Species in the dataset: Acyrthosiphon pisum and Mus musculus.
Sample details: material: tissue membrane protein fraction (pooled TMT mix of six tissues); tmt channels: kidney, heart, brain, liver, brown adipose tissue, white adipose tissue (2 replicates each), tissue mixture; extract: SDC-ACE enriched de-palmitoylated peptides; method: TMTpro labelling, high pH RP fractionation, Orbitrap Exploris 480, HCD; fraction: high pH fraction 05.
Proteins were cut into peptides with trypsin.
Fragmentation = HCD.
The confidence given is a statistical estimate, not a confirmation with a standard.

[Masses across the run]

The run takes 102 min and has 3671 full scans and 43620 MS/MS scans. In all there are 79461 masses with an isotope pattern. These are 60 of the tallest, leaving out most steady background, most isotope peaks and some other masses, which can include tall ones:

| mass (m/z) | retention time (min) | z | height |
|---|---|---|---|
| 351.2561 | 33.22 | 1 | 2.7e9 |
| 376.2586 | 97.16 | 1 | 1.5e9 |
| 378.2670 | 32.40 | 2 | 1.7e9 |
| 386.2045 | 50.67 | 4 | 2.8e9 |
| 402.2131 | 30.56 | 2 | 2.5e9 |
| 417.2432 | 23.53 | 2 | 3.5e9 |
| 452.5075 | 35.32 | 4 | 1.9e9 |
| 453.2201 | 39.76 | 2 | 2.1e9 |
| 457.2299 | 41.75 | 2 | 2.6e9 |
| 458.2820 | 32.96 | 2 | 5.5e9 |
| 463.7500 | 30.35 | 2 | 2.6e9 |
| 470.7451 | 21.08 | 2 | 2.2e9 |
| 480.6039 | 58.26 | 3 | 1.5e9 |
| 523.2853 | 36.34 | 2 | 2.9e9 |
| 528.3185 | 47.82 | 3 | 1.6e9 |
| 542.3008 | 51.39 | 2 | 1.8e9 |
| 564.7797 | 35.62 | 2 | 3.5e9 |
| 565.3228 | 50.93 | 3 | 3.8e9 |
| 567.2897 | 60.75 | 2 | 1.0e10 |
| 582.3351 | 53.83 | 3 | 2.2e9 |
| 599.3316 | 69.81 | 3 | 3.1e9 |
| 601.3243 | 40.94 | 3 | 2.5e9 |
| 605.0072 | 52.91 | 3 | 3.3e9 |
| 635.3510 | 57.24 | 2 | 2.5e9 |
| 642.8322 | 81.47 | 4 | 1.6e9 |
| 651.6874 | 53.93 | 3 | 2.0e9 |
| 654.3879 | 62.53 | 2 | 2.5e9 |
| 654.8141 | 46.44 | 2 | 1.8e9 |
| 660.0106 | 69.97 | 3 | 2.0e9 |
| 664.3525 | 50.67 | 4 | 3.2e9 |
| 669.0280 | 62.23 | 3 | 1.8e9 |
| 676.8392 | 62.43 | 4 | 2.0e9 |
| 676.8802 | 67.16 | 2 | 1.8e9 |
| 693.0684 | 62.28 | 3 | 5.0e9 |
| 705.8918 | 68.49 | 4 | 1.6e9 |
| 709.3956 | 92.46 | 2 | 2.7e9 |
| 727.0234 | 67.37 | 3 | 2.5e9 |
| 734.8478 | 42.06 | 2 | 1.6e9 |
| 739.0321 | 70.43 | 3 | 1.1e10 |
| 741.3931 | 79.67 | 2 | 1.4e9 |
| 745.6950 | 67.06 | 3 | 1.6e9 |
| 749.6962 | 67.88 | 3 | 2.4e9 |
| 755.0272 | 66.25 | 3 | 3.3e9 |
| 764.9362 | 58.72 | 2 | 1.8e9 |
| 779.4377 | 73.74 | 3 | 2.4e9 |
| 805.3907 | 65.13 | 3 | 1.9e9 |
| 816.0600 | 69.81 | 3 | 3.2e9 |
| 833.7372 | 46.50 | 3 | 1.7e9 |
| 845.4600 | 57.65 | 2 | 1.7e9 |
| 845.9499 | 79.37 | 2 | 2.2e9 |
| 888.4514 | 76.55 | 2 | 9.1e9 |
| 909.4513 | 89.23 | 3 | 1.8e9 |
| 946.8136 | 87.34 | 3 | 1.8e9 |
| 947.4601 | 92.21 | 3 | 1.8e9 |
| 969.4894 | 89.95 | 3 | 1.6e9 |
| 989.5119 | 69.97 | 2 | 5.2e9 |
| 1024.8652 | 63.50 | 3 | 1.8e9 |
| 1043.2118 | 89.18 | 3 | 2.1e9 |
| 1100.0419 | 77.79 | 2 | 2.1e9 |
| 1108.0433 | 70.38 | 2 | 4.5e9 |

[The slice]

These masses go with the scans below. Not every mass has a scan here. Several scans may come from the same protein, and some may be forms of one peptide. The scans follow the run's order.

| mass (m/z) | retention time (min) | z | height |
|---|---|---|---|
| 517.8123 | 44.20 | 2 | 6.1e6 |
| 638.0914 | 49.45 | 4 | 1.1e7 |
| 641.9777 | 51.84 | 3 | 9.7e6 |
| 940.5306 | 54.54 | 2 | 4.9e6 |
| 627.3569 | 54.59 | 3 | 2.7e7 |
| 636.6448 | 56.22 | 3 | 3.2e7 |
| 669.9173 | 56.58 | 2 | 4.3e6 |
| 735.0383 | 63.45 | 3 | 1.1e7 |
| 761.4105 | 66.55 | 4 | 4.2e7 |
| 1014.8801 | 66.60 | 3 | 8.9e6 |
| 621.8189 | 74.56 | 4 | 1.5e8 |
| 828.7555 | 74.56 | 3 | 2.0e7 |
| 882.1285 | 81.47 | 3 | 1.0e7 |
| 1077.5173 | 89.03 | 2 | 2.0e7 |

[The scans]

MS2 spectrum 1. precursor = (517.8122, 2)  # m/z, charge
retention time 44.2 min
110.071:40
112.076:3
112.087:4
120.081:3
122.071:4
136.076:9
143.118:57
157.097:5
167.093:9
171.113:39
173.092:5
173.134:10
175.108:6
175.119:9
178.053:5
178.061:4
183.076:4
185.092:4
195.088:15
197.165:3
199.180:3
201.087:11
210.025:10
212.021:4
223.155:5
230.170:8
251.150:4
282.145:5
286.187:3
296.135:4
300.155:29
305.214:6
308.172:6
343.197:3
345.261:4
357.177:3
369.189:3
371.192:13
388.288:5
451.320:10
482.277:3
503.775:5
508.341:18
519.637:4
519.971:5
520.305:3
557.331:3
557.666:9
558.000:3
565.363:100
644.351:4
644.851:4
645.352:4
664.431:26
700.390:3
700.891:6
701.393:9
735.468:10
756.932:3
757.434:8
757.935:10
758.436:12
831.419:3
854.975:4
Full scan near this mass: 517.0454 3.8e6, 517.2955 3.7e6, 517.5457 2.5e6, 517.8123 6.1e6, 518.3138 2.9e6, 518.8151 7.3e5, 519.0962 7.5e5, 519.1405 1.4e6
Assignment: GIEAVGGK[+304.2071]
Match probability: 99%
Source protein: Cytochrome b-c1 complex subunit 2, mitochondrial (Uqcrc2, Q9DB77)
Peak labels: y3 at 565.363, a2 at 143.118, b2 at 171.113, b3 at 300.155, y4 at 664.431, y2 at 508.341, b4 at 371.192, int. EA at 201.087, y5 at 735.468, y1 at 451.320, tag ion at 305.214, int. VG at 157.097, int. EA-CO at 173.092, b3-H2O at 282.145, int. EA-H2O at 183.076, a4 at 343.197, int. EAVG at 357.177

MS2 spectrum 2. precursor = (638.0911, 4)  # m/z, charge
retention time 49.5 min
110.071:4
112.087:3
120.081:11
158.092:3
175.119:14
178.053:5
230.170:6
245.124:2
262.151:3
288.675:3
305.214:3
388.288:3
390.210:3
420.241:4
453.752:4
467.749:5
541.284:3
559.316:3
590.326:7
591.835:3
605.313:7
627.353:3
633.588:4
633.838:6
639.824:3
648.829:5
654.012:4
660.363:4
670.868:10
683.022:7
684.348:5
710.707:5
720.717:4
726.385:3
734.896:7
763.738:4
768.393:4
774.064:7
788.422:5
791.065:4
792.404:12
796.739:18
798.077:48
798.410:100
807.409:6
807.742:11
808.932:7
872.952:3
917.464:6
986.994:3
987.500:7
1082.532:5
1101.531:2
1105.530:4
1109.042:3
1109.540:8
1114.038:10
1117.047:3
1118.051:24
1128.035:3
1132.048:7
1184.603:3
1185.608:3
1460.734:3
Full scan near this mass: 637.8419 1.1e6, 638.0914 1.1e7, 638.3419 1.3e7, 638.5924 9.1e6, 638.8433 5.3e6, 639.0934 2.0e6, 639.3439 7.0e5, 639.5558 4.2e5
Assignment: [+304.2071]-DRTQEFQSAC[+57.0215]K[+304.2071]SLQSR
Match probability: 99%
Source protein: Syntaxin-5 (Stx5, Q8K1E0)
Peak labels: y1 at 175.119, imm(F) at 120.081, y9(2+) at 670.868, b12(3+) at 683.022, y14(2+) at 987.500, y5 at 590.326, y10(2+) at 734.896, b7(2+) at 605.313, prec-NH3(4+) at 633.838, b5-NH3 at 917.464, b8(2+) at 648.829, b5(2+) at 467.749, b9(2+) at 684.348, y15(3+) at 710.707, b4-NH3 at 788.422, b13(3+) at 720.717, b1 at 420.241, b3-NH3 at 660.363, prec-H2O(4+) at 633.588, b11(3+) at 654.012, y1-NH3 at 158.092, imm(R-NH3) at 112.087, y3 at 390.210, y2 at 262.151, b6(2+) at 541.284, y12(2+) at 872.952, b2-NH3 at 559.316, y7(2+) at 591.835, y10-NH3(2+) at 726.385, tag ion at 305.214, b2(2+) at 288.675, y8(2+) at 627.353, b8-H2O(2+) at 639.824, y2-NH3 at 245.124

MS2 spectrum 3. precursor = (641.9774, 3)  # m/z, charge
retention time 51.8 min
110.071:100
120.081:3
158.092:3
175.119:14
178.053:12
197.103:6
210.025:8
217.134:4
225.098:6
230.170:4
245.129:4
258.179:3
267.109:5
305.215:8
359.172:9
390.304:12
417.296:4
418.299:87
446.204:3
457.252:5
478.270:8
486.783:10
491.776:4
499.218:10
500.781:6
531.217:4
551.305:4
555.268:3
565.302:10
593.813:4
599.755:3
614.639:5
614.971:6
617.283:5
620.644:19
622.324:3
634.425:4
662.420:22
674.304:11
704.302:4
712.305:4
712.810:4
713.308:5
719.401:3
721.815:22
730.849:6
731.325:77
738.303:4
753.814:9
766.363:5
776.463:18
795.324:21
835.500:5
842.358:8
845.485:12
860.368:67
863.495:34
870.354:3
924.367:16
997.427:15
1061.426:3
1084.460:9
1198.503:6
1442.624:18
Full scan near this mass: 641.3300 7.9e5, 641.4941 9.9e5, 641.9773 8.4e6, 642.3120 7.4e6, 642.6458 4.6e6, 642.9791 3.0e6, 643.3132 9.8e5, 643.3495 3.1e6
Assignment: [+304.2071]-IPFNSHEGGC[+57.0215]GAAM[+15.9949]R
Match probability: 99%
Source protein: ADP-ribosylhydrolase ARH1 (Adprh, P54923)
Peak labels: imm(H) at 110.071, b1 at 418.299, y8-CH4SO at 731.325, y9-CH4SO at 860.368, b5 at 863.495, y14-CH4SO(2+) at 721.815, b3 at 662.420, y8 at 795.324, prec-CH4SO(3+) at 620.644, y14-CH4SO at 1442.624, b4 at 776.463, y9 at 924.367, y10-CH4SO at 997.427, y1 at 175.119, a1 at 390.304, b5-H2O at 845.485, y7-CH4SO at 674.304, b7(2+) at 565.302, y10-CH4SO(2+) at 499.218, y11-CH4SO at 1084.460, int. PFN at 359.172, y14(2+) at 753.814, tag ion at 305.215, int. SH-CO at 197.103, int. SH at 225.098, b11(2+) at 730.849, y12-CH4SO at 1198.503, b6(2+) at 500.781, int. HE at 267.109, a5 at 835.500, y5-CH4SO at 457.252, b12(2+) at 766.363, y6-CH4SO at 617.283, y10(2+) at 531.217, a3 at 634.425, int. PF-CO at 217.134, b6-H2O(2+) at 491.776, b8(2+) at 593.813, int. PFNSHE at 712.305, int. PF at 245.129, y7 at 738.303, y1-NH3 at 158.092, imm(F) at 120.081, int. PFNS at 446.204, y10 at 1061.426, b9(2+) at 622.324

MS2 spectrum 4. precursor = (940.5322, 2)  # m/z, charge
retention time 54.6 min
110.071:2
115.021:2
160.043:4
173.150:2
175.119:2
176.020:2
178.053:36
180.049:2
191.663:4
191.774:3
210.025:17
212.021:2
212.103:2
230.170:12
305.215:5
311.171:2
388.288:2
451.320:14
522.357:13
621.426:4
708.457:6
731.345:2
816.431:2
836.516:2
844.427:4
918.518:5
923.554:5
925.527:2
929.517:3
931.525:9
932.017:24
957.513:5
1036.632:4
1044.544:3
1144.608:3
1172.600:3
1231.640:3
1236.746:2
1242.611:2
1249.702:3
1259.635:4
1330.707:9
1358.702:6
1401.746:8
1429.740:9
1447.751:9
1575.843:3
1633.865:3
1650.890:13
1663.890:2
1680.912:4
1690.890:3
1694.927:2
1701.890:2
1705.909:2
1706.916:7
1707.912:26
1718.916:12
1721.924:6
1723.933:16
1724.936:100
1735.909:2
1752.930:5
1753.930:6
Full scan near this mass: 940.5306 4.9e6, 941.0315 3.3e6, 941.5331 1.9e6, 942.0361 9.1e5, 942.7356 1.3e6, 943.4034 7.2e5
Assignment: RGNNTTSLLSQSVAK[+304.2071]
Match probability: 99%
Source protein: Cytochrome b-c1 complex subunit 2, mitochondrial (Uqcrc2, Q9DB77)
Peak labels: prec-NH3(2+) at 932.017, y1 at 451.320, y2 at 522.357, a13 at 1330.707, b14 at 1429.740, prec-H2O(2+) at 931.525, a14 at 1401.746, y14-NH3 at 1706.916, b13 at 1358.702, y4 at 708.457, b9 at 957.513, tag ion at 305.215, y6 at 923.554, y3 at 621.426, b12 at 1259.635, b8 at 844.427, y7 at 1036.632, a9 at 929.517, b11 at 1172.600, b10 at 1044.544, a11 at 1144.608, a12 at 1231.640, a8 at 816.431, y5 at 836.516, b7 at 731.345, y9 at 1236.746, b12-NH3 at 1242.611

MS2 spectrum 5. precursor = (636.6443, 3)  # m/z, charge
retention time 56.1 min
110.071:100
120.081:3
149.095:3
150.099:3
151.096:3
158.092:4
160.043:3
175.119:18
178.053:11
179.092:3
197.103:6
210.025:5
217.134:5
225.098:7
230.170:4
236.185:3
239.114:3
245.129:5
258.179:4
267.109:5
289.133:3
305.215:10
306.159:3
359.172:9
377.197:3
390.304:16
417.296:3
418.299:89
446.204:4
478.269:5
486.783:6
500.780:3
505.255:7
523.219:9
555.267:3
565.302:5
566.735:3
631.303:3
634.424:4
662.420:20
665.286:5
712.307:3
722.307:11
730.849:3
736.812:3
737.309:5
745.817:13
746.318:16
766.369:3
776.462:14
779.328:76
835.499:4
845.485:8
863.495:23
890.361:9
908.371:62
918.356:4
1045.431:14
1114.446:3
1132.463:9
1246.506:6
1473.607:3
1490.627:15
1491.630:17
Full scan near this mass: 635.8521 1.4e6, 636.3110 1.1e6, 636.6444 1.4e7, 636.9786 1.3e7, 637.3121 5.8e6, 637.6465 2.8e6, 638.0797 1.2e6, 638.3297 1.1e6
Compared with scan 3, the neutral mass is about 16.00 Da lighter. Recurring here: scan 3's b3, b4, b5, b6(2+), b7(2+), b11(2+), b12(2+) and y1. Shifted by that mass, divided by the ion's charge: that scan's y7 to 722.307, y8 to 779.328, y9 to 908.371, y10 to 1045.431, y10(2+) to 523.219.
Assignment: [+304.2071]-IPFNSHEGGC[+57.0215]GAAMR
Match probability: 99%
Source protein: ADP-ribosylhydrolase ARH1 (Adprh, P54923)
Peak labels: imm(H) at 110.071, b1 at 418.299, y8 at 779.328, y9 at 908.371, b5 at 863.495, b3 at 662.420, y1 at 175.119, y14 13C at 1491.630, y14(2+) 13C at 746.318, a1 at 390.304, y14 at 1490.627, y10 at 1045.431, b4 at 776.462, y14(2+) at 745.817, y7 at 722.307, tag ion at 305.215, int. PFN at 359.172, y11 at 1132.463, y10(2+) at 523.219, y9-H2O at 890.361, b5-H2O at 845.485, y5 at 505.255, int. SH at 225.098, y12 at 1246.506, int. SH-CO at 197.103, int. PF-CO at 217.134, y14-NH3(2+) at 737.309, int. PF at 245.129, b7(2+) at 565.302, y6 at 665.286, int. HE at 267.109, a5 at 835.499, y1-NH3 at 158.092, a3 at 634.424, int. PFNS at 446.204, y2-NH3 at 289.133, imm(F) at 120.081, y14-NH3 at 1473.607, y14-H2O(2+) at 736.812, b11(2+) at 730.849, y2 at 306.159, b6(2+) at 500.780, int. PFNSHE at 712.307, y11-H2O at 1114.446, int. HE-CO at 239.114, b12(2+) at 766.369, y3 at 377.197, y11(2+) at 566.735

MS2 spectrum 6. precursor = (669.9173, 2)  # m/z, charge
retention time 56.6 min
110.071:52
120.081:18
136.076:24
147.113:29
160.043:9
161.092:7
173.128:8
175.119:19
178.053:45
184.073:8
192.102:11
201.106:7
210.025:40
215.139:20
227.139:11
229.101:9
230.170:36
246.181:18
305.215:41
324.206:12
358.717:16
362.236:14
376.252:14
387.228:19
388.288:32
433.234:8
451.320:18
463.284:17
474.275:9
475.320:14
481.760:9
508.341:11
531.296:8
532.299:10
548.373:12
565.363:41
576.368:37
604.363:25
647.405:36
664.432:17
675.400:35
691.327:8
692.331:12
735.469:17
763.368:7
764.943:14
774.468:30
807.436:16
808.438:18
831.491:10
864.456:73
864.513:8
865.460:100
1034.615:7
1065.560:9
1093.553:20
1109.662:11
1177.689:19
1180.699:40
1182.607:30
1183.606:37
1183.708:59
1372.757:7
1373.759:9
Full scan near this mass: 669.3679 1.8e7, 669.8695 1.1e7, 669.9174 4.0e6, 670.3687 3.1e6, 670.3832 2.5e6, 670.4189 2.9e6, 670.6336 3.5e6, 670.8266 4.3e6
Against scan 1, this peptide measures about 304.21 Da heavier. The peaks in common include that scan's y1, y2, y3, y4 and y5. Moved by the same mass: scan 1's b2 to 475.320, b3 to 604.363, b4 to 675.400.
Assignment: [+304.2071]-GIEAVGGK[+304.2071]
Match probability: 99%
Source protein: Cytochrome b-c1 complex subunit 2, mitochondrial (Uqcrc2, Q9DB77)
Peak labels: y3 at 565.363, tag ion at 305.215, a3 at 576.368, y4-NH3 at 647.405, b4 at 675.400, b5 at 774.468, b3 at 604.363, y1 at 451.320, y4 at 664.432, y5 at 735.469, b2 at 475.320, b1 at 362.236, y4-NH3(2+) at 324.206, y2 at 508.341, b6 at 831.491, y6 at 864.513

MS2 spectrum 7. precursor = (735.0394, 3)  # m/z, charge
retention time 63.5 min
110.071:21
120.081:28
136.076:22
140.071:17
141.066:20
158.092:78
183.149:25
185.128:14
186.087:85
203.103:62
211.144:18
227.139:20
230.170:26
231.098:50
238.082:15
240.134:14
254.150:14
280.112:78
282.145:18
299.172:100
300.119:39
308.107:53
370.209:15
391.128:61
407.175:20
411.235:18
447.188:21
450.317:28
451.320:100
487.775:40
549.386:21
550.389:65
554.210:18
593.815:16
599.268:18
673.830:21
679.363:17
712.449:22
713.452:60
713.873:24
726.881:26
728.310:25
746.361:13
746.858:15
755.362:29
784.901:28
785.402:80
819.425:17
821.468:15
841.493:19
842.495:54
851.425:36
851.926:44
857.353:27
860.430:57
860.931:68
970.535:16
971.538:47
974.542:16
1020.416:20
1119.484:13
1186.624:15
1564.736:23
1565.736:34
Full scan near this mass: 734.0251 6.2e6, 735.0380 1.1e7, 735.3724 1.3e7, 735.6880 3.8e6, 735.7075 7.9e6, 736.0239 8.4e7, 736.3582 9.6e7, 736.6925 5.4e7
Assignment: NALANPLYC[+57.0215]PDYRM[+15.9949]GK[+304.2071]
Match probability: 99%
Source protein: Cytochrome b-c1 complex subunit 2, mitochondrial (Uqcrc2, Q9DB77)
Peak labels: y1 at 451.320, b3 at 299.172, b2 at 186.087, a2 at 158.092, y11(2+) 13C at 860.931, y11(2+) at 860.430, y11-H2O(2+) 13C at 851.926, y5(2+) at 487.775, y11-H2O(2+) at 851.425, y9(2+) at 755.362, imm(Y) at 136.076, y8(2+) at 673.830, b3-NH3 at 282.145, y5 at 974.542, y7(2+) at 593.815, b4 at 370.209, y9-H2O(2+) 13C at 746.858, y7 at 1186.624, y9-H2O(2+) at 746.361

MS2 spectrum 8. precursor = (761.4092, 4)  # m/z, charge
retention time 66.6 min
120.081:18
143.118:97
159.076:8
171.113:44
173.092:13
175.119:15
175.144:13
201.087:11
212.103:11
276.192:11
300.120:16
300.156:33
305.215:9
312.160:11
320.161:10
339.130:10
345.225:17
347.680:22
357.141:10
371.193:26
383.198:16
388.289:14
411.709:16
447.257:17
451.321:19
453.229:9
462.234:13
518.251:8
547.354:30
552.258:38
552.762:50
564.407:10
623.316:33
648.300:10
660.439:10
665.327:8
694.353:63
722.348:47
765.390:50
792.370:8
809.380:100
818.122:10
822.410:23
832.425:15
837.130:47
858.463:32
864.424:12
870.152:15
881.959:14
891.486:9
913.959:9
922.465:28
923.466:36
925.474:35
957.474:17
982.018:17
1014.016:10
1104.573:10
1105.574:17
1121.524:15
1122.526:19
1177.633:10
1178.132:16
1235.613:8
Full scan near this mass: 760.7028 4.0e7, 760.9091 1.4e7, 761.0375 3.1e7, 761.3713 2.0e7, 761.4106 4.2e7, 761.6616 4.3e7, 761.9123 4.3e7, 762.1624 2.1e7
Against scan 1, this peptide measures about 2008.00 Da heavier. The peaks in common include that scan's b2, b3 and b4.
Assignment: GIEAVGGK[+304.2071]LSVTATRENM[+15.9949]AYTVEGIR
Match probability: 90%
Source protein: Cytochrome b-c1 complex subunit 2, mitochondrial (Uqcrc2, Q9DB77)
Peak labels: a2 at 143.118, b2 at 171.113, y17-CH4SO(2+) at 925.474, b3 at 300.156, y21(3+) at 858.463, int. GGK[+304.2071] at 547.354, b4 at 371.193, y18-CH4SO(2+) at 982.018, y17(2+) at 957.474, y3 at 345.225, y1 at 175.119, y15-CH4SO(2+) at 832.425, y16-CH4SO(2+) at 881.959, y15(2+) at 864.424, int. GGK[+304.2071]L at 660.439, y18(2+) at 1014.016, y22(3+) at 891.486, y16(2+) at 913.959, tag ion at 305.215

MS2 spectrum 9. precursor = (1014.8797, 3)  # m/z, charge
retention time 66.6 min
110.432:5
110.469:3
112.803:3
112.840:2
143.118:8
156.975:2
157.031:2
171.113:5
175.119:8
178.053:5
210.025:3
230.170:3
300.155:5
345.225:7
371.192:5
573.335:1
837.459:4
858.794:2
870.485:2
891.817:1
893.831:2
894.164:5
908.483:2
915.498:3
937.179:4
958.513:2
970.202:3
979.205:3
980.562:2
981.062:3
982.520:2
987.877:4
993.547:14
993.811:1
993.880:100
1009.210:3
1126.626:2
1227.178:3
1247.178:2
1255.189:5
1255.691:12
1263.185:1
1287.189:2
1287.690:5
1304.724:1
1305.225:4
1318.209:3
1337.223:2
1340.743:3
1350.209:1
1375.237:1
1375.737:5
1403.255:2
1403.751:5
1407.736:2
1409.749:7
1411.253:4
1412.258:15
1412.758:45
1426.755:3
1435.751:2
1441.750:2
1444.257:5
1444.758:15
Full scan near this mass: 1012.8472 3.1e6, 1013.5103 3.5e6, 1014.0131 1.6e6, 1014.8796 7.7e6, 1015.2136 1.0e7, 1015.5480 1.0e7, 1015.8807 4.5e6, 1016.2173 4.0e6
Same neutral mass as scan 8, at another charge and at about the same time. The peaks in common include scan 8's b2, b3, b4, y1 and y3.
Assignment: GIEAVGGK[+304.2071]LSVTATRENM[+15.9949]AYTVEGIR
Match probability: 90%
Source protein: Cytochrome b-c1 complex subunit 2, mitochondrial (Uqcrc2, Q9DB77)
Peak labels: prec-CH4SO(3+) at 993.547, y21-CH4SO(2+) 13C at 1255.691, a2 at 143.118, y1 at 175.119, y3 at 345.225, y21-CH4SO(2+) at 1255.189, b2 at 171.113, b3 at 300.155, y21(2+) 13C at 1287.690, b4 at 371.192, prec-NH3(3+) at 1009.210, y21(2+) at 1287.189, y8 at 908.483, y5 at 573.335

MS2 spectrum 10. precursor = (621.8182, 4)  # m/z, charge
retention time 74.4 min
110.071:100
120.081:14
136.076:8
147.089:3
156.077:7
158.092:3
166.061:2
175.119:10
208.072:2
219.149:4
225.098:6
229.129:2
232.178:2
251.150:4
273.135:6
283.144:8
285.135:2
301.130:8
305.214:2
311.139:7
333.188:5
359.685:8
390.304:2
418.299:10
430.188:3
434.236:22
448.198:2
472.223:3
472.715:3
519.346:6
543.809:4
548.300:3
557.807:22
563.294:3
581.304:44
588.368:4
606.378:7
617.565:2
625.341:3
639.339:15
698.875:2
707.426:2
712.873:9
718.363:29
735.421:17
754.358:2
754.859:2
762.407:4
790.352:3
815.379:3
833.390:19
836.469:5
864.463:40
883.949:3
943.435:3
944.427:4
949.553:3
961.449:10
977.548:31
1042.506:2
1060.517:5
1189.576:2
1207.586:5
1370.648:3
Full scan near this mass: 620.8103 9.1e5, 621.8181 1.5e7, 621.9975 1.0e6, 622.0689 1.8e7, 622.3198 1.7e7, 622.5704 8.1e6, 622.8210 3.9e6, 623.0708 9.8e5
Assignment: [+304.2071]-ITSEELHYFVQN[+0.9840]HFTSAR
Match probability: 99%
Source protein: Cytochrome b-c1 complex subunit 2, mitochondrial (Uqcrc2, Q9DB77)
Peak labels: imm(H) at 110.071, y5 at 581.304, b5 at 864.463, b6 at 977.548, y6 at 718.363, y4 at 434.236, b7(2+) at 557.807, y7 at 833.390, b4 at 735.421, b8(2+) at 639.339, imm(F) at 120.081, b1 at 418.299, y8 at 961.449, y1 at 175.119, b9(2+) at 712.873, int. YF-CO at 283.144, imm(Y) at 136.076, y6(2+) at 359.685, int. HY at 301.130, int. YF at 311.139, b3 at 606.378, int. HY-CO at 273.135, b2 at 519.346, y9 at 1060.517, y10 at 1207.586, y3 at 333.188, a5 at 836.469, b10(2+) at 762.407, b3-H2O at 588.368, int. LH at 251.150, y8-NH3 at 944.427, a6 at 949.553, y8-H2O at 943.435, y11 at 1370.648, b12(2+) at 883.949, y8-NH3(2+) at 472.715, y1-NH3 at 158.092, y7-H2O at 815.379, y5-H2O at 563.294, y8-H2O(2+) at 472.223, a4 at 707.426, y10-H2O at 1189.576, prec-NH3(4+) at 617.565, a1 at 390.304, int. HYF at 448.198, tag ion at 305.214, y12(2+) 13C at 754.859, y12(2+) at 754.358, y2-NH3 at 229.129, y9-H2O at 1042.506, int. HF at 285.135

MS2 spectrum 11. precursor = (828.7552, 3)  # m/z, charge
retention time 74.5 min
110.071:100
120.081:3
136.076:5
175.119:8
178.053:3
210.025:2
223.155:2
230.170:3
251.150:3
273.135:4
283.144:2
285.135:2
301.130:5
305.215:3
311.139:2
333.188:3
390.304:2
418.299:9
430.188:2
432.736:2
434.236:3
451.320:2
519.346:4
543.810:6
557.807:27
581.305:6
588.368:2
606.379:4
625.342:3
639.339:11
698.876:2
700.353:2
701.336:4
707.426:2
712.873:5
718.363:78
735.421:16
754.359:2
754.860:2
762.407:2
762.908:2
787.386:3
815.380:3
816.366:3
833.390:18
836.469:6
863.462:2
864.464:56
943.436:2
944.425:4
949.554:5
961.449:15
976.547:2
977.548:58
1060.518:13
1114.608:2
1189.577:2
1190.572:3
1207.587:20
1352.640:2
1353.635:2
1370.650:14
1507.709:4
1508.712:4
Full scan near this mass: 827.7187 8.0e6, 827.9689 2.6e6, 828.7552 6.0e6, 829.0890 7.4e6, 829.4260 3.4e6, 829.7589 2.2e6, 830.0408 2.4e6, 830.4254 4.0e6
Same neutral mass as scan 10, at another charge and at about the same time. Shared peaks include that scan's y5, y6, y7, y8, y9, y10, y11 and y12(2+).
Assignment: [+304.2071]-ITSEELHYFVQN[+0.9840]HFTSAR
Match probability: 99%
Source protein: Cytochrome b-c1 complex subunit 2, mitochondrial (Uqcrc2, Q9DB77)
Peak labels: imm(H) at 110.071, y6 at 718.363, b6 at 977.548, b5 at 864.464, b7(2+) at 557.807, y10 at 1207.587, y7 at 833.390, b4 at 735.421, y8 at 961.449, y11 at 1370.650, y9 at 1060.518, b8(2+) at 639.339, b1 at 418.299, y1 at 175.119, y5 at 581.305, a5 at 836.469, a6 at 949.554, b9(2+) at 712.873, imm(Y) at 136.076, int. HY at 301.130, b2 at 519.346, int. HY-CO at 273.135, b3 at 606.379, y6-NH3 at 701.336, y12 13C at 1508.712, y12 at 1507.709, y8-NH3 at 944.425, y4 at 434.236, int. LH at 251.150, imm(F) at 120.081, y7-H2O at 815.380, y10-H2O 13C at 1190.572, y7-NH3 at 816.366, y3 at 333.188, tag ion at 305.215, y11-H2O 13C at 1353.635, int. HF at 285.135, y10-H2O at 1189.577, y12(2+) 13C at 754.860, y8-H2O at 943.436, a1 at 390.304, b7 at 1114.608, a4 at 707.426, y11-H2O at 1352.640, y6-H2O at 700.353, b10(2+) 13C at 762.908, y12(2+) at 754.359, int. YF at 311.139, b10(2+) at 762.407, b3-H2O at 588.368, int. LH-CO at 223.155, int. YF-CO at 283.144

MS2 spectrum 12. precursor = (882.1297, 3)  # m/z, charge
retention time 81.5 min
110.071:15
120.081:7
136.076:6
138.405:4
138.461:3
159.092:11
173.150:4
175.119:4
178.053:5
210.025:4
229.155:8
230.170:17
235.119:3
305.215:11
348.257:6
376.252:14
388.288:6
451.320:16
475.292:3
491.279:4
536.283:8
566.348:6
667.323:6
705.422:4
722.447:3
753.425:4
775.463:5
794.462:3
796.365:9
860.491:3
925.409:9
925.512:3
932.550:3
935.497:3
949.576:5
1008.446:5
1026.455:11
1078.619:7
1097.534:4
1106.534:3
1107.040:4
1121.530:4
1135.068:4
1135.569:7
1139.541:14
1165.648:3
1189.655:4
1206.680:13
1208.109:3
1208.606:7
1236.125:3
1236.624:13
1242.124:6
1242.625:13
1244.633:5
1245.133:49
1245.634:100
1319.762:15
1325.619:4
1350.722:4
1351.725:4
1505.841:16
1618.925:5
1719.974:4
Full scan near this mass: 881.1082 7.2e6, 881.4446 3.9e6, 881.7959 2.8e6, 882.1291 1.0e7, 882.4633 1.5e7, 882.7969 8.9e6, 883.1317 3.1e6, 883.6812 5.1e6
Assignment: [+304.2071]-AC[+57.0215]MEETLWLQENIRDK[+304.2071]
Match probability: 99%
Source protein: Integrin alpha-6 (Itga6, Q61739)
Peak labels: y1 at 451.320, y9 at 1505.841, y8 at 1319.762, b7 at 1139.541, b1 at 376.252, y7 at 1206.680, tag ion at 305.215, imm(W) at 159.092, b6 at 1026.455, b4 at 796.365, b5 at 925.409, b2 at 536.283, y15(2+) 13C at 1135.569, y6 at 1078.619, y2 at 566.348, a1 at 348.257, b3 at 667.323, y5 at 949.576, b6-H2O at 1008.446, y10 at 1618.925, b15(2+) at 1097.534, y11 at 1719.974, y15(2+) at 1135.068, b7-H2O at 1121.530, y3-NH3 at 705.422, b8 at 1325.619, y9(2+) at 753.425, y7-NH3 at 1189.655, y5(2+) at 475.292, y5-NH3 at 932.550, y3 at 722.447, y11(2+) at 860.491

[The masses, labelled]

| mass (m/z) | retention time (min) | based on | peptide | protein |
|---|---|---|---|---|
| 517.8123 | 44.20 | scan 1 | GIEAVGGK[+304.2071] | Uqcrc2 |
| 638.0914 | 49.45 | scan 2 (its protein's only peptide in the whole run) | [+304.2071]-DRTQEFQSAC[+57.0215]K[+304.2071]SLQSR | Stx5 (rests on one peptide) |
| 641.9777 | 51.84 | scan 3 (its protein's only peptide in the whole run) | [+304.2071]-IPFNSHEGGC[+57.0215]GAAM[+15.9949]R | Adprh (rests on one peptide) |
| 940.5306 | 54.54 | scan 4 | RGNNTTSLLSQSVAK[+304.2071] | Uqcrc2 |
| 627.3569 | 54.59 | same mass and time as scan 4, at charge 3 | RGNNTTSLLSQSVAK[+304.2071] | Uqcrc2 |
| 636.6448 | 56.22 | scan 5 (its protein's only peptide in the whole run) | [+304.2071]-IPFNSHEGGC[+57.0215]GAAMR | Adprh (rests on one peptide) |
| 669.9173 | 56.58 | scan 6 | [+304.2071]-GIEAVGGK[+304.2071] | Uqcrc2 |
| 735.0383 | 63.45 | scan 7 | NALANPLYC[+57.0215]PDYRM[+15.9949]GK[+304.2071] | Uqcrc2 |
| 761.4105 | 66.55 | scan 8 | GIEAVGGK[+304.2071]LSVTATRENM[+15.9949]AYTVEGIR | Uqcrc2 |
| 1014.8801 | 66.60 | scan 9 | GIEAVGGK[+304.2071]LSVTATRENM[+15.9949]AYTVEGIR | Uqcrc2 |
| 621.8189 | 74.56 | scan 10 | [+304.2071]-ITSEELHYFVQN[+0.9840]HFTSAR | Uqcrc2 |
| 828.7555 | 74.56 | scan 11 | [+304.2071]-ITSEELHYFVQN[+0.9840]HFTSAR | Uqcrc2 |
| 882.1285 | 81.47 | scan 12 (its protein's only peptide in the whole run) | [+304.2071]-AC[+57.0215]MEETLWLQENIRDK[+304.2071] | Itga6 (rests on one peptide) |
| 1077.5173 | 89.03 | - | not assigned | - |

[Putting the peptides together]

- Scans 1, 4, 6, 7, 8, 9, 10 and 11: 5 peptides of Cytochrome b-c1 complex subunit 2, mitochondrial (Uqcrc2, Q9DB77). These scans cover residues 102-127, 184-217 and 301-315 of its 453 residues.